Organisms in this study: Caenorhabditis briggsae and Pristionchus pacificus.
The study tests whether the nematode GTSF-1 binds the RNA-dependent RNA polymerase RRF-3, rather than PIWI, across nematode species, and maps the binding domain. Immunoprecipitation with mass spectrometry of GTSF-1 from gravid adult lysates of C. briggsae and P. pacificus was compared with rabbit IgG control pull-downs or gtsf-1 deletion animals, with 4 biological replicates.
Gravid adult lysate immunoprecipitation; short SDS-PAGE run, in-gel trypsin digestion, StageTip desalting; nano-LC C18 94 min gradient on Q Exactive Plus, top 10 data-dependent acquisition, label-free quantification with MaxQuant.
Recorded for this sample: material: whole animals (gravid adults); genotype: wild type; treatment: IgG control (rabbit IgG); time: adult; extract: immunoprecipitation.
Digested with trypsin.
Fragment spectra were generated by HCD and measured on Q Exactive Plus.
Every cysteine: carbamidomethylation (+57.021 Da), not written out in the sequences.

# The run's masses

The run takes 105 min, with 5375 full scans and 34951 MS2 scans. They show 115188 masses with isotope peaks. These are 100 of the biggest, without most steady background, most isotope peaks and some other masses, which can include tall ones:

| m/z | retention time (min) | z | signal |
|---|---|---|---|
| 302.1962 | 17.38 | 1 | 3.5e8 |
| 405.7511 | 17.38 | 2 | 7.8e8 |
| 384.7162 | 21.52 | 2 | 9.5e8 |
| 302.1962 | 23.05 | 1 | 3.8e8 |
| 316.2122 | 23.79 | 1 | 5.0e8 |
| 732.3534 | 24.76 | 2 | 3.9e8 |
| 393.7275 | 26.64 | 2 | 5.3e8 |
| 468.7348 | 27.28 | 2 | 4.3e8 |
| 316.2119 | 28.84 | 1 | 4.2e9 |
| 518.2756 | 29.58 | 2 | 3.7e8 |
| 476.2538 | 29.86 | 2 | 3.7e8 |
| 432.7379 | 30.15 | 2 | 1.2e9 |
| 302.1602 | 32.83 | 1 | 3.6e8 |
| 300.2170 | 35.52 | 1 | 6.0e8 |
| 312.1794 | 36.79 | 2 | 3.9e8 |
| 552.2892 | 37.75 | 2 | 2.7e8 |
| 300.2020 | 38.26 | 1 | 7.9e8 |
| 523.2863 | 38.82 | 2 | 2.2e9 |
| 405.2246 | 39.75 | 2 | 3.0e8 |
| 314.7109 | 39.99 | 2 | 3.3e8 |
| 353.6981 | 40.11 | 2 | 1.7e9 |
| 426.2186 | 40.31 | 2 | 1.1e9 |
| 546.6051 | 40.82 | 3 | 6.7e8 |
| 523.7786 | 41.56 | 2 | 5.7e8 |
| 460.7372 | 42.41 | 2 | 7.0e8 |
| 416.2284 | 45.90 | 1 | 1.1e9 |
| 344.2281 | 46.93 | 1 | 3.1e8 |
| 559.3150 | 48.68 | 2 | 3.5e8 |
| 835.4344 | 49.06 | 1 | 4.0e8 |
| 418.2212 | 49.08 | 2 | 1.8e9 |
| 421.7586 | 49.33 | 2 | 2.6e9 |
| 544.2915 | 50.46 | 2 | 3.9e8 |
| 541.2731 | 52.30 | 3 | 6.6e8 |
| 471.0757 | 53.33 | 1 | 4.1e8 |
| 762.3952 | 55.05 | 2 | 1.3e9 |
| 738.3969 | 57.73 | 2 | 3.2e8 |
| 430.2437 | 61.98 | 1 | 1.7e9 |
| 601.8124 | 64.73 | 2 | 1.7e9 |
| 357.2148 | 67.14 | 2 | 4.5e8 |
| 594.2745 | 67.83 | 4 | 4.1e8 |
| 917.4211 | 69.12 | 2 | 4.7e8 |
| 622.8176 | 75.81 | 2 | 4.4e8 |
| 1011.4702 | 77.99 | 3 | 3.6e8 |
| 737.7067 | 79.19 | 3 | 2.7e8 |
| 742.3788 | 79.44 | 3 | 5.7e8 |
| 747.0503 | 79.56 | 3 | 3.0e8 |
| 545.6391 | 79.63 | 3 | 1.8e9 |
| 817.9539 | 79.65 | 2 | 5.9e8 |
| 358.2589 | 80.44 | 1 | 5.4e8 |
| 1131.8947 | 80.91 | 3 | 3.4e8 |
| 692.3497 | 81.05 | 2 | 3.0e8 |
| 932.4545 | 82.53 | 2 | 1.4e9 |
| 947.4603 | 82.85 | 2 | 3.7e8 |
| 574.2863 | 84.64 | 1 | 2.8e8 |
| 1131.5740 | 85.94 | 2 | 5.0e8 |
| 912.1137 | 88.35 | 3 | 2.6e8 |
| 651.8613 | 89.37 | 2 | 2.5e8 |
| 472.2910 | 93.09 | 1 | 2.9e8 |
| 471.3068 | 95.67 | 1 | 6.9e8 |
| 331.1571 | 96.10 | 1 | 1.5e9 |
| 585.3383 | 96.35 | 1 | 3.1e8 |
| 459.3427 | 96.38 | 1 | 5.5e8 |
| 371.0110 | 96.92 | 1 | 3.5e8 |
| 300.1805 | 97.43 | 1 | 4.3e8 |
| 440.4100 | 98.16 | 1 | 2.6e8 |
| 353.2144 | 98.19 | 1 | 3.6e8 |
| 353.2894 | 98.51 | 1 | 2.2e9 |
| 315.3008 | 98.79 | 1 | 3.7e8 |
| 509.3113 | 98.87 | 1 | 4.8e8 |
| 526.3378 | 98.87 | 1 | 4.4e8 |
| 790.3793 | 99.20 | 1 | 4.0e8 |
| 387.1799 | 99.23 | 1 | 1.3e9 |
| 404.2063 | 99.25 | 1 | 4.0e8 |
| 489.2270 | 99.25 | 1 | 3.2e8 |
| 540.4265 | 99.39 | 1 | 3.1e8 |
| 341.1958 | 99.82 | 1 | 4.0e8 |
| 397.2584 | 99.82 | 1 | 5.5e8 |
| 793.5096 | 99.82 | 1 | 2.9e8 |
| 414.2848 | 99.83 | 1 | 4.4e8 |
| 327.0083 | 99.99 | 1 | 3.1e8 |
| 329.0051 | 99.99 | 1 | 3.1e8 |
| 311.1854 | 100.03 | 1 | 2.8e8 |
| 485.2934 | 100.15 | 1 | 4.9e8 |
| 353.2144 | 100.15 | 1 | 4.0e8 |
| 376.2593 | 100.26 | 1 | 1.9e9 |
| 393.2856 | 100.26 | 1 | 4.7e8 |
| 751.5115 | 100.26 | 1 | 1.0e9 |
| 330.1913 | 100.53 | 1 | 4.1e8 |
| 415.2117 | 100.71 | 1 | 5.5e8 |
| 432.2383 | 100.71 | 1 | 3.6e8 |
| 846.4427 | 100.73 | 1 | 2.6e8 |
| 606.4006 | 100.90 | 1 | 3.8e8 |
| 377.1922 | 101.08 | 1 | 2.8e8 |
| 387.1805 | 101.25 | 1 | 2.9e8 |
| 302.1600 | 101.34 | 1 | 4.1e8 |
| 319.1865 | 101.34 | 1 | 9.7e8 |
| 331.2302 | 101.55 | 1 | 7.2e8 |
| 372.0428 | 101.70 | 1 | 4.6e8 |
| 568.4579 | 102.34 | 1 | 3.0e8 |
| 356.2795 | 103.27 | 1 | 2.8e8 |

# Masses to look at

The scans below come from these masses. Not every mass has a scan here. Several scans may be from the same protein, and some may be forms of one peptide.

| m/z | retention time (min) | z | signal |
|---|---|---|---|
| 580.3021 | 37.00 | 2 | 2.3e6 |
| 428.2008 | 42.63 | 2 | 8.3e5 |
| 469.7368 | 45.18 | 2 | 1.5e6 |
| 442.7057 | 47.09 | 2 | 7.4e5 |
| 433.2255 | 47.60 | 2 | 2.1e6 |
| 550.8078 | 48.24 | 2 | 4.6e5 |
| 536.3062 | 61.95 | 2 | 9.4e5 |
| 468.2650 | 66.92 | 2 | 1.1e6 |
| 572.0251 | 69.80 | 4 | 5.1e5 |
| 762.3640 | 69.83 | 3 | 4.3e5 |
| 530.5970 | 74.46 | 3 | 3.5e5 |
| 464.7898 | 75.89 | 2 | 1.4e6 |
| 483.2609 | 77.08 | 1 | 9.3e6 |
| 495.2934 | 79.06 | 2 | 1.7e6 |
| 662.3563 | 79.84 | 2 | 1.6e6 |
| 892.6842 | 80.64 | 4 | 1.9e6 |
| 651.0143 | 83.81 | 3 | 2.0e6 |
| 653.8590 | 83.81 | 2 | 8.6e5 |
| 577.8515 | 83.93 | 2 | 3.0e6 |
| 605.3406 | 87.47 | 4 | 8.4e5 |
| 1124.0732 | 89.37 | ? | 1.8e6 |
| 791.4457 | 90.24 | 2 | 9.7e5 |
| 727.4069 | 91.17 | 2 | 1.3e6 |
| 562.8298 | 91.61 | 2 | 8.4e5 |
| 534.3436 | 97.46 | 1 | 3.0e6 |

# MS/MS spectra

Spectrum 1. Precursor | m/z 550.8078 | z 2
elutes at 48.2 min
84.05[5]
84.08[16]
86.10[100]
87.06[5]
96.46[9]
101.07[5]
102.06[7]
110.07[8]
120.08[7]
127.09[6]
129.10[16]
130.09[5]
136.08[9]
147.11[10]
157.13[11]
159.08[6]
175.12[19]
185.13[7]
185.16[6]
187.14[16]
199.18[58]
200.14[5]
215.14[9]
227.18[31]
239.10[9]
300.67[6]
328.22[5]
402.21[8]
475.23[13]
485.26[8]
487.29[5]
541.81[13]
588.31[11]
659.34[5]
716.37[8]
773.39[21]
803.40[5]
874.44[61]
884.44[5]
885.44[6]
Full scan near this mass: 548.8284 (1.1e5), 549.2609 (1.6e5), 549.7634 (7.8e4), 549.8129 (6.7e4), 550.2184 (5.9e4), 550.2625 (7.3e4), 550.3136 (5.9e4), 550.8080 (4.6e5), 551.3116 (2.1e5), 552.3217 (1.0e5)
Putative peptide: ILTGGALANDR, 0.99
From: Suf-1 (WBGene00274534, A0A2A6CXE8, Pristionchus pacificus)
Annotated peaks: 175.12 [y1], 475.23 [y4], 588.31 [y5], 659.34 [y6], 716.37 [y7], 773.39 [y8], 874.44 [y9], 227.18 [b2], 328.22 [b3], 485.26 [y10-H2O 2+], 199.18 [a2], 541.81 [prec-H2O 2+], 157.13 [int(AL-CO)], 159.08 [int(TG)], 185.13 [int(AL)], 187.14 [int(LT-CO)], 215.14 [int(LT)], 86.10 [L/I immonium], 87.06 [N immonium]

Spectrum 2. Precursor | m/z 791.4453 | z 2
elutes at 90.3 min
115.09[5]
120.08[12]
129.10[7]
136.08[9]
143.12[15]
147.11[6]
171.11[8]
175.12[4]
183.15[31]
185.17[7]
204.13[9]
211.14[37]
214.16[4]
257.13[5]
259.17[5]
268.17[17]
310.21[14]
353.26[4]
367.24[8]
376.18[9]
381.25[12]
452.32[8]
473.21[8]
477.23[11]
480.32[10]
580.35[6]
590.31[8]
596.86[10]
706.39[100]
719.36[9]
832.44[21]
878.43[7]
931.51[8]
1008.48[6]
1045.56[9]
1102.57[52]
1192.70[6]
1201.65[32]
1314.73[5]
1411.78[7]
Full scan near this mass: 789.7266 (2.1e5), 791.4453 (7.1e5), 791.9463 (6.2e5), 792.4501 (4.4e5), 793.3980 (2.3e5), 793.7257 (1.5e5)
Putative peptide: GLPLVGNVLELTGDGK, 0.99
From: Cytochrome P450 (WBGene00113077, A0A2A6B2H4, Pristionchus pacificus)
Annotated peaks: 147.11 [y1], 204.13 [y2], 376.18 [y4], 477.23 [y5], 590.31 [y6], 719.36 [y7], 832.44 [y8], 931.51 [y9], 1045.56 [y10], 1102.57 [y11], 1201.65 [y12], 1314.73 [y13], 1411.78 [y14], 706.39 [y14 2+], 171.11 [b2], 268.17 [b3], 381.25 [b4], 480.32 [b5], 129.10 [y1-H2O], 143.12 [a2], 353.26 [a4], 452.32 [a5], 183.15 [int(LP-CO)], 211.14 [int(LP)], 310.21 [int(PLV)], 367.24 [int(PLVG)], 580.35 [int(PLVGNV)]

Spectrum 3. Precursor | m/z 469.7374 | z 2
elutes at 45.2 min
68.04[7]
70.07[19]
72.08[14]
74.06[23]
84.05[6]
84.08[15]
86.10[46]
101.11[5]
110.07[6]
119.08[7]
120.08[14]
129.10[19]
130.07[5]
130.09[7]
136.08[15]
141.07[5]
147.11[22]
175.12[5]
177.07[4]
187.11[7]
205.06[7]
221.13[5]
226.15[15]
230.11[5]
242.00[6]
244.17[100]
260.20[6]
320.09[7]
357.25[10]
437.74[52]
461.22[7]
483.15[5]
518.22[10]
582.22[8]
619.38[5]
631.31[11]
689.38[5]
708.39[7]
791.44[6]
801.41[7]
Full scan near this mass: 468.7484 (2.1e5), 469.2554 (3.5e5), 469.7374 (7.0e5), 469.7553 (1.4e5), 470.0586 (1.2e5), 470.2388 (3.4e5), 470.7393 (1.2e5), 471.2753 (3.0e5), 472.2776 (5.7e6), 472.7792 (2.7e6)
Putative peptide: M[Oxidation]GDYVIPK, 0.99
From: Cytochrome P450 (WBGene00113077, A0A2A6B2H4, Pristionchus pacificus)
Annotated peaks: 147.11 [y1], 244.17 [y2], 357.25 [y3], 619.38 [y5], 791.44 [y7], 205.06 [b2], 320.09 [b3], 483.15 [b4], 582.22 [b5], 129.10 [y1-H2O], 130.09 [y1-NH3], 226.15 [y2-H2O], 141.07 [b2-CH4SO], 518.22 [b5-CH4SO], 631.31 [b6-CH4SO], 177.07 [a2], 437.74 [prec-CH4SO 2+], 461.22 [prec-NH3 2+], 70.07 [P immonium], 72.08 [V immonium], 84.08 [K-NH3 immonium], 86.10 [L/I immonium], 101.11 [K immonium], 136.08 [Y immonium]

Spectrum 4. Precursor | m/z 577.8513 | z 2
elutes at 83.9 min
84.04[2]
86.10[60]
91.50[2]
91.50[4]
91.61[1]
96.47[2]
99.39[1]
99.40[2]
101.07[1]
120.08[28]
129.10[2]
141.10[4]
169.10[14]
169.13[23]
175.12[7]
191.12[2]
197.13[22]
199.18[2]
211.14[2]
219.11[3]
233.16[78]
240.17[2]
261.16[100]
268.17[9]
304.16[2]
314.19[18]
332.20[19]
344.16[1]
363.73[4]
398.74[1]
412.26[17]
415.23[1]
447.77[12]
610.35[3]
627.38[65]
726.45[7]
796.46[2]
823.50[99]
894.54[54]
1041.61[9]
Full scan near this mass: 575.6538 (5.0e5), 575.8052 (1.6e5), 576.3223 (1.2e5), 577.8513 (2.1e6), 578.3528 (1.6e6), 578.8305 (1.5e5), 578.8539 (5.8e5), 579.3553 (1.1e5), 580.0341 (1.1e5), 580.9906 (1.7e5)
Putative peptide: IFAPVPLIER, 0.99
From: Cytochrome P450 (WBGene00113077, A0A2A6B2H4, Pristionchus pacificus)
Annotated peaks: 175.12 [y1], 304.16 [y2], 627.38 [y5], 314.19 [y5 2+], 726.45 [y6], 363.73 [y6 2+], 823.50 [y7], 412.26 [y7 2+], 894.54 [y8], 447.77 [y8 2+], 1041.61 [y9], 261.16 [b2], 332.20 [b3], 610.35 [y5-NH3], 233.16 [a2], 141.10 [int(AP-CO)], 169.10 [int(AP)], 169.13 [int(PV-CO)], 191.12 [int(FA-CO)], 197.13 [int(PV)], 211.14 [int(PL)], 219.11 [int(FA)], 268.17 [int(APV)], 415.23 [int(FAPV)], 84.04 [E-H2O immonium], 86.10 [L/I immonium], 120.08 [F immonium]

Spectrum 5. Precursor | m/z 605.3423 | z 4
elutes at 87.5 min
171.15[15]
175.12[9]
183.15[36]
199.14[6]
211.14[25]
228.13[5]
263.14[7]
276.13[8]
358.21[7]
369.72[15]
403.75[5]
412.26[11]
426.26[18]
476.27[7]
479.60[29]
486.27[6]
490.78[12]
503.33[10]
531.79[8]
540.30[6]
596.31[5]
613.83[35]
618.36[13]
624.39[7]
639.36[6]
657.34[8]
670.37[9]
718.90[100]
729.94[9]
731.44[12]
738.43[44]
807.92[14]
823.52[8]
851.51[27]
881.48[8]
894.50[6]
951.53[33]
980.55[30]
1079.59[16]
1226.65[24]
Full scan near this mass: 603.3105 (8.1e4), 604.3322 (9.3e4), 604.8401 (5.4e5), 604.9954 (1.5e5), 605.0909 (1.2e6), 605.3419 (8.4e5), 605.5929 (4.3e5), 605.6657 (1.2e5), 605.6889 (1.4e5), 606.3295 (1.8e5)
Putative peptide: unassigned

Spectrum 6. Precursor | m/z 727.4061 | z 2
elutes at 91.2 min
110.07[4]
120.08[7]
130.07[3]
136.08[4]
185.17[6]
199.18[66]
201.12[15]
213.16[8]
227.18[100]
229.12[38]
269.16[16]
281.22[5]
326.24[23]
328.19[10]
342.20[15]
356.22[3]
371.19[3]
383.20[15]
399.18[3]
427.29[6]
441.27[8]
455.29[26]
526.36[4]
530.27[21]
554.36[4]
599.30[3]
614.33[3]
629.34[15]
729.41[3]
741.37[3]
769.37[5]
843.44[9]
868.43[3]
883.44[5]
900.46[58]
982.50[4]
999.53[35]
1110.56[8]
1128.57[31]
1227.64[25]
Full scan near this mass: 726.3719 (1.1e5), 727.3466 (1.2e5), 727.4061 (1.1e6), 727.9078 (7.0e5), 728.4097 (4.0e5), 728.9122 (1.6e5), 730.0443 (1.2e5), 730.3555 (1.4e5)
Putative peptide: LLVEVGDVVFNHL, 0.99
From: Serine aminopeptidase S33 domain-containing protein (WBGene00304929, A0A8R1V308, Pristionchus pacificus)
Annotated peaks: 269.16 [y2], 383.20 [y3], 530.27 [y4], 629.34 [y5], 843.44 [y7], 900.46 [y8], 999.53 [y9], 1128.57 [y10], 1227.64 [y11], 614.33 [y11 2+], 227.18 [b2], 326.24 [b3], 455.29 [b4], 554.36 [b5], 883.44 [y8-NH3], 982.50 [y9-NH3], 1110.56 [y10-H2O], 199.18 [a2], 427.29 [a4], 526.36 [a5], 185.17 [int(LV-CO)], 201.12 [int(VE-CO)], 213.16 [int(LV)], 229.12 [int(VE)], 328.19 [int(VEV)], 342.20 [int(LVE)], 371.19 [int(VGDV)], 399.18 [int(FNH)], 441.27 [int(LVEV)], 110.07 [H immonium], 120.08 [F immonium]

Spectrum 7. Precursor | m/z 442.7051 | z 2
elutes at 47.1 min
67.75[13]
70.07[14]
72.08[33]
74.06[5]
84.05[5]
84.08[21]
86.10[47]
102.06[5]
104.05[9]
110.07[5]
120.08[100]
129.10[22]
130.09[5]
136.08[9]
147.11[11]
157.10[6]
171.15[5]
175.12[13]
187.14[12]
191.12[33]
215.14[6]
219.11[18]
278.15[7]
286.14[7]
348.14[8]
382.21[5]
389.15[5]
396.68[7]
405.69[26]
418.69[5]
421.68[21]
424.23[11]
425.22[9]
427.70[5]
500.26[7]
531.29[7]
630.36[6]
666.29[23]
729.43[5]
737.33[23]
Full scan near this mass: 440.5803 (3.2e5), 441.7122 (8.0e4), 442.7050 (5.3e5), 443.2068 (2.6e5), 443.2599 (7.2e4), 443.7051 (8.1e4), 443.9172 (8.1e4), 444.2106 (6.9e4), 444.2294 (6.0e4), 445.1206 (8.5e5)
Putative peptide: FAMQEMK, 0.95
From: Cytochrome P450 (WBGene00113077, A0A2A6B2H4, Pristionchus pacificus)
Annotated peaks: 147.11 [y1], 278.15 [y2], 666.29 [y5], 737.33 [y6], 219.11 [b2], 129.10 [y1-H2O], 130.09 [y1-NH3], 191.12 [a2], 389.15 [int(MQE)], 84.05 [E-H2O immonium], 84.08 [K-NH3 immonium], 102.06 [E immonium], 104.05 [M immonium], 120.08 [F immonium]

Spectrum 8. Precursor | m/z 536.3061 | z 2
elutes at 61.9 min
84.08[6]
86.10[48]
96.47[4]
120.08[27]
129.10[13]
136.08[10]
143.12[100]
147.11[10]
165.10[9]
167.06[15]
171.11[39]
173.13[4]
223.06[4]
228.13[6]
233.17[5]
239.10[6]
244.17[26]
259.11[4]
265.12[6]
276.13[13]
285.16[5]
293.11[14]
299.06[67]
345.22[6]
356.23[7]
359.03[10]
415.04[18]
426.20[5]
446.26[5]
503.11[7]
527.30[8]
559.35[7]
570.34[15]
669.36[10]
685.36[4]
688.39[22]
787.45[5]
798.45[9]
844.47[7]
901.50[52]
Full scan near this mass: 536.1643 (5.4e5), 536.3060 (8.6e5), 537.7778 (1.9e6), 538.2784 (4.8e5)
Putative peptide: GLGGVELTTPK, 0.99
From: Serine aminopeptidase S33 domain-containing protein (WBGene00304929, A0A8R1V308, Pristionchus pacificus)
Annotated peaks: 147.11 [y1], 244.17 [y2], 345.22 [y3], 446.26 [y4], 559.35 [y5], 688.39 [y6], 787.45 [y7], 844.47 [y8], 901.50 [y9], 171.11 [b2], 228.13 [b3], 285.16 [b4], 129.10 [y1-H2O], 143.12 [a2], 527.30 [prec-H2O 2+], 84.08 [K-NH3 immonium], 86.10 [L/I immonium]

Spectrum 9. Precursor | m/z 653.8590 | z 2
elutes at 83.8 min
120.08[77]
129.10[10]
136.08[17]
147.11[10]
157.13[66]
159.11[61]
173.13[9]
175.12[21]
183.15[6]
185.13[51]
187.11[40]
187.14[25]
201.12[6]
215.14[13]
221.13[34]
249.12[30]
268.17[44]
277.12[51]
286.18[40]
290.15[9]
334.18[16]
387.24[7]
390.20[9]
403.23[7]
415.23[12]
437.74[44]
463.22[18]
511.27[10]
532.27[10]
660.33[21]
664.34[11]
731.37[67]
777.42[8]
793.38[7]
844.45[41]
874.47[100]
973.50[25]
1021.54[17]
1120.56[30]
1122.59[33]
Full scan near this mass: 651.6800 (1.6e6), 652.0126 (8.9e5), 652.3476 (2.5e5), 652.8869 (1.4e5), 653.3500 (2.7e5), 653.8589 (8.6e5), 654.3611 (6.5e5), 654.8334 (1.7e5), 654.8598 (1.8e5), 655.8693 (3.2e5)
Putative peptide: AITFPLTGEMVK, 0.99
From: Cytochrome P450 (WBGene00113077, A0A2A6B2H4, Pristionchus pacificus)
Annotated peaks: 147.11 [y1], 664.34 [y6], 777.42 [y7], 874.47 [y8], 437.74 [y8 2+], 1021.54 [y9], 511.27 [y9 2+], 1122.59 [y10], 185.13 [b2], 286.18 [b3], 129.10 [y1-H2O], 268.17 [b3-H2O], 415.23 [b4-H2O], 157.13 [a2], 187.14 [int(IT-CO)], 215.14 [int(IT)], 221.13 [int(TF-CO)], 249.12 [int(TF)], 120.08 [F immonium]
Likely also present: SVFEIAQELDR (2+), giving 175.12 [y1], 187.11 [b2], 290.15 [y2], 334.18 [b3], 403.23 [y3], 463.22 [b4], 532.27 [y4], 660.33 [y5], 731.37 [y6], 844.45 [y7], 973.50 [y8], 1120.56 [y9]

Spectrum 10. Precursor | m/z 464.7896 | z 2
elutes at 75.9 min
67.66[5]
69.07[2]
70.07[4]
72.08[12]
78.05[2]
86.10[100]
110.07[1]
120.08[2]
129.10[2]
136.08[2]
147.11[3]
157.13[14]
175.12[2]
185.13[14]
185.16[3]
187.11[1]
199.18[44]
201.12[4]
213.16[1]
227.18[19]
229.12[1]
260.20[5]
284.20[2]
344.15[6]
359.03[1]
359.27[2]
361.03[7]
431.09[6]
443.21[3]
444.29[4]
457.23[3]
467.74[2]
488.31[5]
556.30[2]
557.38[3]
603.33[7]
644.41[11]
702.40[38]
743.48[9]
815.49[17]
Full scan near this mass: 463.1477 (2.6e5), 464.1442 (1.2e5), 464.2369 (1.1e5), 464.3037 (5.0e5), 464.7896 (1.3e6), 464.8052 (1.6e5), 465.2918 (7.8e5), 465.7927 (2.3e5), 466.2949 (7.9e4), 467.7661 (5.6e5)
Putative peptide: ILVDEVLK, 0.99
From: Cytochrome P450 (WBGene00113077, A0A2A6B2H4, Pristionchus pacificus)
Annotated peaks: 147.11 [y1], 260.20 [y2], 359.27 [y3], 488.31 [y4], 603.33 [y5], 702.40 [y6], 815.49 [y7], 227.18 [b2], 129.10 [y1-H2O], 199.18 [a2], 185.16 [int(LV-CO)], 201.12 [int(EV-CO)], 213.16 [int(LV)], 229.12 [int(EV)], 344.15 [int(VDE)], 443.21 [int(VDEV)], 457.23 [int(LVDE)], 72.08 [V immonium], 86.10 [L/I immonium]

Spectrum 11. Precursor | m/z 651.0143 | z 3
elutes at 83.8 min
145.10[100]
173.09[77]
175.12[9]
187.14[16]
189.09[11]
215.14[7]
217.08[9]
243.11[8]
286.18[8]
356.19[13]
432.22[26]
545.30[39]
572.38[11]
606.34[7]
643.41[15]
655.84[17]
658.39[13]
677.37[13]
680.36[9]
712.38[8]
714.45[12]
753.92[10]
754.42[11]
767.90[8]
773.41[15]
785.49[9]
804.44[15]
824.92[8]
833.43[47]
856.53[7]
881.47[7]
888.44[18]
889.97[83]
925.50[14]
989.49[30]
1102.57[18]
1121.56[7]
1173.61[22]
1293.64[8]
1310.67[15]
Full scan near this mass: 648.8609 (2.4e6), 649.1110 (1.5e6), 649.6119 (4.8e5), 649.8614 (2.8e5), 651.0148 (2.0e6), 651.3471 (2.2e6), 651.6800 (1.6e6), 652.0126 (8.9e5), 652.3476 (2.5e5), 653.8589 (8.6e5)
Putative peptide: TALNQLHALTDDIIQER, 0.99
From: Cytochrome P450 (WBGene00113077, A0A2A6B2H4, Pristionchus pacificus)
Annotated peaks: 175.12 [y1], 432.22 [y3], 545.30 [y4], 658.39 [y5], 773.41 [y6], 888.44 [y7], 989.49 [y8], 1102.57 [y9], 1173.61 [y10], 1310.67 [y11], 655.84 [y11 2+], 712.38 [y12 2+], 833.43 [y14 2+], 889.97 [y15 2+], 925.50 [y16 2+], 173.09 [b2], 286.18 [b3], 1293.64 [b12], 767.90 [y13-NH3 2+], 824.92 [y14-NH3 2+], 881.47 [y15-NH3 2+], 145.10 [a2], 187.14 [int(LT-CO)], 189.09 [int(TD-CO)], 215.14 [int(LT)], 217.08 [int(TD)], 243.11 [int(NQ)], 356.19 [int(LNQ)]

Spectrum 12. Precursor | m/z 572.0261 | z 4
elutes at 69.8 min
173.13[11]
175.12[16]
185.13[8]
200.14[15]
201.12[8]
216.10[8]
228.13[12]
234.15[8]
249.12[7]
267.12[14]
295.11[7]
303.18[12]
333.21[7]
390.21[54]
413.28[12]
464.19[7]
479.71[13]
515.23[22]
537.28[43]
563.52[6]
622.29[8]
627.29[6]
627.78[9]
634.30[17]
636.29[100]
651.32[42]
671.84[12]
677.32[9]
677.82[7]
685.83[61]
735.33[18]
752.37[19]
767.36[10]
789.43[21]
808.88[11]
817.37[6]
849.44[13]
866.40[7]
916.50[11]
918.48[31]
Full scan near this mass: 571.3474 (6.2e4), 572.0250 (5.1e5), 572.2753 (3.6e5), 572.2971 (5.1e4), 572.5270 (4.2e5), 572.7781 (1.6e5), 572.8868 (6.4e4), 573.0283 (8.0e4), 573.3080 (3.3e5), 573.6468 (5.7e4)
Putative peptide: NPDHPYPHAIEVYTNFSQR, 0.99
From: Cytochrome P450 (WBGene00113077, A0A2A6B2H4, Pristionchus pacificus)
Annotated peaks: 175.12 [y1], 303.18 [y2], 390.21 [y3], 537.28 [y4], 651.32 [y5], 752.37 [y6], 464.19 [b4], 479.71 [b8 2+], 515.23 [b9 2+], 636.29 [b11 2+], 685.83 [b12 2+], 767.36 [b13 2+], 634.30 [y5-NH3], 627.29 [b11-H2O 2+], 627.78 [b11-NH3 2+], 677.32 [b12-NH3 2+], 808.88 [b14-H2O 2+], 185.13 [int(AI)], 216.10 [int(TN)]

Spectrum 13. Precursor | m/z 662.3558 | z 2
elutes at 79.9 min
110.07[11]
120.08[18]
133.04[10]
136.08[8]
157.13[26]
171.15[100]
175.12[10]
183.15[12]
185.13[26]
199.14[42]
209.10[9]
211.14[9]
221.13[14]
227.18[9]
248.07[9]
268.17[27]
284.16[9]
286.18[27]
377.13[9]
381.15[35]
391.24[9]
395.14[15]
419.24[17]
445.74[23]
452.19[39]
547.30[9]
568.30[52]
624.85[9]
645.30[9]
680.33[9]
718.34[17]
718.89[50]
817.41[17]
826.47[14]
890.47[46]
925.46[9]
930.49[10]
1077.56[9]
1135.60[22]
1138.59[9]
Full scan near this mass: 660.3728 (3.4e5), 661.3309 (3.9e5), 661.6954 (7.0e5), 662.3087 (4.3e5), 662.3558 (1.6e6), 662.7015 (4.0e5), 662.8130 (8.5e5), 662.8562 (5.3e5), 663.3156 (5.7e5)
Putative peptide: AITFPLTGEM[Oxidation]VK as its M+1 isotope, 0.65
From: Cytochrome P450 (WBGene00113077, A0A2A6B2H4, Pristionchus pacificus), if the peptide is right
Annotated peaks: 680.33 [y6], 890.47 [y8], 445.74 [y8 2+], 1138.59 [y10], 185.13 [b2], 286.18 [b3], 930.49 [b9], 826.47 [y8-CH4SO], 268.17 [b3-H2O], 157.13 [a2], 120.08 [F immonium]

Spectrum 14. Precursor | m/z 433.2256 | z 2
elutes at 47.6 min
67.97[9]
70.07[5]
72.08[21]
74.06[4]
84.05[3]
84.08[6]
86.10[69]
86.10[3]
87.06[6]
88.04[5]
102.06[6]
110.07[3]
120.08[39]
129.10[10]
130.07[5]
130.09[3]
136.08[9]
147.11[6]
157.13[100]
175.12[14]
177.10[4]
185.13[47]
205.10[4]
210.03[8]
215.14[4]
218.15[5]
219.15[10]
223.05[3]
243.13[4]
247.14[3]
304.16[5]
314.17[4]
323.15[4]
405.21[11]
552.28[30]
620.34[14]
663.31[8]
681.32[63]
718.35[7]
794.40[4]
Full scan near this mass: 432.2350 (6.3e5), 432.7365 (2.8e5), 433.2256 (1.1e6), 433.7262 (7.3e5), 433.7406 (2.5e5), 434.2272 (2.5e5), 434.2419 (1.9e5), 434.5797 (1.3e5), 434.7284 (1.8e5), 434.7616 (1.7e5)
Putative peptide: ALEFTER, 0.99
From: Cytochrome P450 (WBGene00113077, A0A2A6B2H4, Pristionchus pacificus)
Annotated peaks: 175.12 [y1], 304.16 [y2], 405.21 [y3], 552.28 [y4], 681.32 [y5], 794.40 [y6], 185.13 [b2], 314.17 [b3], 663.31 [y5-H2O], 157.13 [a2], 215.14 [int(LE-CO)], 243.13 [int(LE)], 74.06 [T immonium], 84.05 [E-H2O immonium], 86.10 [L/I immonium], 102.06 [E immonium], 120.08 [F immonium]

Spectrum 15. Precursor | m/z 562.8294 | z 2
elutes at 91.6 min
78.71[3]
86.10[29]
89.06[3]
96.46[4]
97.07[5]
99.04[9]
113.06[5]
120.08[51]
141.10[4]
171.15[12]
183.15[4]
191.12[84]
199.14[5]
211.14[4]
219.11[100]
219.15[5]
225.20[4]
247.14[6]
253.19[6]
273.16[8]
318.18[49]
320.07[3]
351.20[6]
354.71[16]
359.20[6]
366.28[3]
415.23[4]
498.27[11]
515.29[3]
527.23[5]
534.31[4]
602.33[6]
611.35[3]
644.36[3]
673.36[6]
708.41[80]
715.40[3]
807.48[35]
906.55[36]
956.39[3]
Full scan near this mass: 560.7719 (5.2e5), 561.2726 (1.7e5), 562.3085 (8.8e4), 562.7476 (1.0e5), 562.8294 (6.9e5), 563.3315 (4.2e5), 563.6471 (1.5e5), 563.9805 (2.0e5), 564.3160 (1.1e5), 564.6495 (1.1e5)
Putative peptide: AFVVPLFGFK, 0.99
From: Serine aminopeptidase S33 domain-containing protein (WBGene00304929, A0A8R1V308, Pristionchus pacificus)
Annotated peaks: 351.20 [y3], 498.27 [y4], 611.35 [y5], 708.41 [y6], 354.71 [y6 2+], 807.48 [y7], 906.55 [y8], 219.11 [b2], 318.18 [b3], 191.12 [a2], 171.15 [int(VV-CO)], 183.15 [int(PL-CO)], 199.14 [int(VV)], 211.14 [int(PL)], 219.15 [int(FV-CO)], 247.14 [int(FV)], 415.23 [int(PLFG)], 86.10 [L/I immonium], 120.08 [F immonium]

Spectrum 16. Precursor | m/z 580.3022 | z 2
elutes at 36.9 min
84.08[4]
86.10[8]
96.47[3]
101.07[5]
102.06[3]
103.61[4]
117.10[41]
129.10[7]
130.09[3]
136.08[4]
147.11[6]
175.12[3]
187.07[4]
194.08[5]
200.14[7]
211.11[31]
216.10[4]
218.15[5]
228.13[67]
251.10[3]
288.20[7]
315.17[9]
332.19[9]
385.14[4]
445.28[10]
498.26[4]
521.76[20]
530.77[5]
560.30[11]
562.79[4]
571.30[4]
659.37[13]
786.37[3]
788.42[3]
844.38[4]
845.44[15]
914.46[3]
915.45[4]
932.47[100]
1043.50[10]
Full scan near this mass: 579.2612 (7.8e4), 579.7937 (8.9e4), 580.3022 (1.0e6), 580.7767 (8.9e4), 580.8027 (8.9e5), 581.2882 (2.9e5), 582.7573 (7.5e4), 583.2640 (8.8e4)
Putative peptide: VQSGEVDLNAK, 0.99
From: Cytochrome P450 (WBGene00113077, A0A2A6B2H4, Pristionchus pacificus)
Annotated peaks: 147.11 [y1], 218.15 [y2], 332.19 [y3], 445.28 [y4], 560.30 [y5], 659.37 [y6], 788.42 [y7], 845.44 [y8], 932.47 [y9], 530.77 [y10 2+], 228.13 [b2], 315.17 [b3], 129.10 [y1-H2O], 130.09 [y1-NH3], 914.46 [y9-H2O], 915.45 [y9-NH3], 1043.50 [y10-NH3], 521.76 [y10-H2O 2+], 211.11 [b2-NH3], 200.14 [a2], 571.30 [prec-H2O 2+], 187.07 [int(GE)], 216.10 [int(QS)], 84.08 [K-NH3 immonium], 86.10 [L/I immonium], 101.07 [Q immonium], 102.06 [E immonium]

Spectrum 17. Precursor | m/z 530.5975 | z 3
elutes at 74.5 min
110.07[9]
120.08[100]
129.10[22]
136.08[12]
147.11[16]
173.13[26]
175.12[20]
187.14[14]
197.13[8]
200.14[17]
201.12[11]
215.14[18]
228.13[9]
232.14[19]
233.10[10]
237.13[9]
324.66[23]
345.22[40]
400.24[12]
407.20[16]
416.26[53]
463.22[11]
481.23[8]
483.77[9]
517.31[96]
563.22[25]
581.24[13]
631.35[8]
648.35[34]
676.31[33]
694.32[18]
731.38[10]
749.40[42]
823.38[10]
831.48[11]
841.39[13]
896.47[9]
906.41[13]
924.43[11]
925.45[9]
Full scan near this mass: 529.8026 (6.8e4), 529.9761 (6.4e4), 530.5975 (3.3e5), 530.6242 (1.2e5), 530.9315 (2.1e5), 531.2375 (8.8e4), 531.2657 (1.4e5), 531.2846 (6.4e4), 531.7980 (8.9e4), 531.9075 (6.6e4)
Putative peptide: EEGHQIFTMTALGR, 0.99
From: Cytochrome P450 (WBGene00113077, A0A2A6B2H4, Pristionchus pacificus)
Annotated peaks: 175.12 [y1], 232.14 [y2], 345.22 [y3], 416.26 [y4], 517.31 [y5], 648.35 [y6], 749.40 [y7], 896.47 [y8], 581.24 [b5], 694.32 [b6], 841.39 [b7], 731.38 [y7-H2O], 563.22 [b5-H2O], 676.31 [b6-H2O], 823.38 [b7-H2O], 924.43 [b8-H2O], 233.10 [int(TM)], 110.07 [H immonium], 120.08 [F immonium]

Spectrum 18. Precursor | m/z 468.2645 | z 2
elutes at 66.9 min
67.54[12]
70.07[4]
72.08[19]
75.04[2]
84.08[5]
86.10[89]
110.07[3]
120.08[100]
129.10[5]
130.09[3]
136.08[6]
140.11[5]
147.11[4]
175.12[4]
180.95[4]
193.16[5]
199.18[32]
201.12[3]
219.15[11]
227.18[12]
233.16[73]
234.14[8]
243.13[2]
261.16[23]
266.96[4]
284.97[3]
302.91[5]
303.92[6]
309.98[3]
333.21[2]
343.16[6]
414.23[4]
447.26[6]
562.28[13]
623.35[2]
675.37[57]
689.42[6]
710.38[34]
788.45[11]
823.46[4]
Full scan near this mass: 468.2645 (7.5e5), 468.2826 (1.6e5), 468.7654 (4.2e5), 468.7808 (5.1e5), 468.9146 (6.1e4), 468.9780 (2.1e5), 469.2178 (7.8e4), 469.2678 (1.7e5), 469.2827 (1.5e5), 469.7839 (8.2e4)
Putative peptide: FLLDNVSK, 0.99
From: Cytochrome P450 (WBGene00113077, A0A2A6B2H4, Pristionchus pacificus)
Annotated peaks: 147.11 [y1], 234.14 [y2], 333.21 [y3], 562.28 [y5], 675.37 [y6], 788.45 [y7], 261.16 [b2], 129.10 [y1-H2O], 130.09 [y1-NH3], 233.16 [a2], 199.18 [int(LL-CO)], 227.18 [int(LL)], 343.16 [int(LDN)], 72.08 [V immonium], 84.08 [K-NH3 immonium], 86.10 [L/I immonium], 120.08 [F immonium]

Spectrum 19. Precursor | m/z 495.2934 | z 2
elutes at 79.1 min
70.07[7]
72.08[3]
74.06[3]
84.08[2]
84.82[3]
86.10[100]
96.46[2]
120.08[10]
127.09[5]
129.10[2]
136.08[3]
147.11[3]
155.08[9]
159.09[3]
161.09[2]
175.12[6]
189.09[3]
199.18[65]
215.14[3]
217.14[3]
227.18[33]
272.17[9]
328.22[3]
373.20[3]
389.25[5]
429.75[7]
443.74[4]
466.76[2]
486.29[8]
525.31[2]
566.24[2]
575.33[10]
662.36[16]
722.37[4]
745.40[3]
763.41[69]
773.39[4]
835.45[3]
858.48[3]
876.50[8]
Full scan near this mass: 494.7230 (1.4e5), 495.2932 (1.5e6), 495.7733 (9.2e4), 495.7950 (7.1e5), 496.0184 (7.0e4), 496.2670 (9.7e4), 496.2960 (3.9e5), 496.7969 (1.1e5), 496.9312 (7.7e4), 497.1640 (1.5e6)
Putative peptide: LLTSWTLR, 0.99
From: Cytochrome P450 (WBGene00113077, A0A2A6B2H4, Pristionchus pacificus)
Annotated peaks: 175.12 [y1], 389.25 [y3], 575.33 [y4], 662.36 [y5], 763.41 [y6], 876.50 [y7], 227.18 [b2], 328.22 [b3], 745.40 [y6-H2O], 373.20 [y6-H2O 2+], 858.48 [y7-H2O], 429.75 [y7-H2O 2+], 199.18 [a2], 486.29 [prec-H2O 2+], 161.09 [int(TS-CO)], 189.09 [int(TS)], 215.14 [int(LT)], 74.06 [T immonium], 86.10 [L/I immonium], 159.09 [W immonium]

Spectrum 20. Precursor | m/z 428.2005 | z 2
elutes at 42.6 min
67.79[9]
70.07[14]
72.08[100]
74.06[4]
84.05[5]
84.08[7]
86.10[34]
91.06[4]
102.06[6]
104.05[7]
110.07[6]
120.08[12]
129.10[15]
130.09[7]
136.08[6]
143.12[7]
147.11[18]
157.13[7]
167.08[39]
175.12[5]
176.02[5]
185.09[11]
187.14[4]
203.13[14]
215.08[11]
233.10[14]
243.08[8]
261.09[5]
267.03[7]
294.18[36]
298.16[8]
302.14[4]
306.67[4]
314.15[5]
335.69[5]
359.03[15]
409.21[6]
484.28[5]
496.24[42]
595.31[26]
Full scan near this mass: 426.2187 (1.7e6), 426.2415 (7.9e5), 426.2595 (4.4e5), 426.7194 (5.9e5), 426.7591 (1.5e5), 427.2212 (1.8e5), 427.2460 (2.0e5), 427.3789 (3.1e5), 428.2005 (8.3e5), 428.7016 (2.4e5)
Putative peptide: EMVSDFK, 0.99
From: Cytochrome P450 (WBGene00113077, A0A2A6B2H4, Pristionchus pacificus)
Annotated peaks: 147.11 [y1], 294.18 [y2], 409.21 [y3], 496.24 [y4], 595.31 [y5], 298.16 [y5 2+], 261.09 [b2], 129.10 [y1-H2O], 130.09 [y1-NH3], 243.08 [b2-H2O], 102.06 [a1], 233.10 [a2], 302.14 [int(VSD)], 72.08 [V immonium], 84.05 [E-H2O immonium], 84.08 [K-NH3 immonium], 104.05 [M immonium], 120.08 [F immonium]

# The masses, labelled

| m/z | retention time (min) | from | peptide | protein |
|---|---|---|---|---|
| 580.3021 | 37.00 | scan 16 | VQSGEVDLNAK | Cytochrome P450 (A0A2A6B2H4) |
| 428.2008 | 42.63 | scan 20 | EMVSDFK | Cytochrome P450 (A0A2A6B2H4) |
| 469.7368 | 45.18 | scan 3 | M[Oxidation]GDYVIPK | Cytochrome P450 (A0A2A6B2H4) |
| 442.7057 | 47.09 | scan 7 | FAMQEMK | Cytochrome P450 (A0A2A6B2H4) |
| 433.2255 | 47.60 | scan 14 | ALEFTER | Cytochrome P450 (A0A2A6B2H4) |
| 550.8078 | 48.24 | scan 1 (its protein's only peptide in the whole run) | ILTGGALANDR | Suf-1 (A0A2A6CXE8) (rests on one peptide) |
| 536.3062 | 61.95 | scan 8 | GLGGVELTTPK | Serine aminopeptidase S33 domain-containing protein (A0A8R1V308) |
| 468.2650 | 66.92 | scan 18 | FLLDNVSK | Cytochrome P450 (A0A2A6B2H4) |
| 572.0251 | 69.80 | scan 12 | NPDHPYPHAIEVYTNFSQR | Cytochrome P450 (A0A2A6B2H4) |
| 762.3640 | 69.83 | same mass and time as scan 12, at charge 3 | NPDHPYPHAIEVYTNFSQR | Cytochrome P450 (A0A2A6B2H4) |
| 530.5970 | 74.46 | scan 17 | EEGHQIFTMTALGR | Cytochrome P450 (A0A2A6B2H4) |
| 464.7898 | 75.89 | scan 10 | ILVDEVLK | Cytochrome P450 (A0A2A6B2H4) |
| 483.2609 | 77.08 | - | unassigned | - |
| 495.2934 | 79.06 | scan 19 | LLTSWTLR | Cytochrome P450 (A0A2A6B2H4) |
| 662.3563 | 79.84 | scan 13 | AITFPLTGEM[Oxidation]VK as its M+1 isotope (uncertain) | Cytochrome P450 (A0A2A6B2H4), if the peptide is right |
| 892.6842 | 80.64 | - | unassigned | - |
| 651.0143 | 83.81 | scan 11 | TALNQLHALTDDIIQER | Cytochrome P450 (A0A2A6B2H4) |
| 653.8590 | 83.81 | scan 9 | AITFPLTGEMVK | Cytochrome P450 (A0A2A6B2H4) |
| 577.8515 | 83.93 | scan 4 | IFAPVPLIER | Cytochrome P450 (A0A2A6B2H4) |
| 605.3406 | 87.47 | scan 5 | unassigned | - |
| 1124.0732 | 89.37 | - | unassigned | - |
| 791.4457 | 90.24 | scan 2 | GLPLVGNVLELTGDGK | Cytochrome P450 (A0A2A6B2H4) |
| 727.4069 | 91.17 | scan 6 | LLVEVGDVVFNHL | Serine aminopeptidase S33 domain-containing protein (A0A8R1V308) |
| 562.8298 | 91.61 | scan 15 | AFVVPLFGFK | Serine aminopeptidase S33 domain-containing protein (A0A8R1V308) |
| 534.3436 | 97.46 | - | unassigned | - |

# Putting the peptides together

- Scans 2, 3, 4, 7, 9, 10, 11, 12, 14, 16, 17, 18, 19 and 20: 14 peptides of Cytochrome P450 (WBGene00113077, A0A2A6B2H4, Pristionchus pacificus). These scans cover residues 52-67, 88-113, 176-183, 217-235, 258-274, 278-288, 368-374, 382-406, 435-442 and 460-474 of its 1202 residues. Scan 13 may belong here too.
- Scans 6, 8 and 15: 3 peptides of Serine aminopeptidase S33 domain-containing protein (WBGene00304929, A0A8R1V308, Pristionchus pacificus). These scans cover residues 109-119, 240-249 and 326-338 of its 338 residues.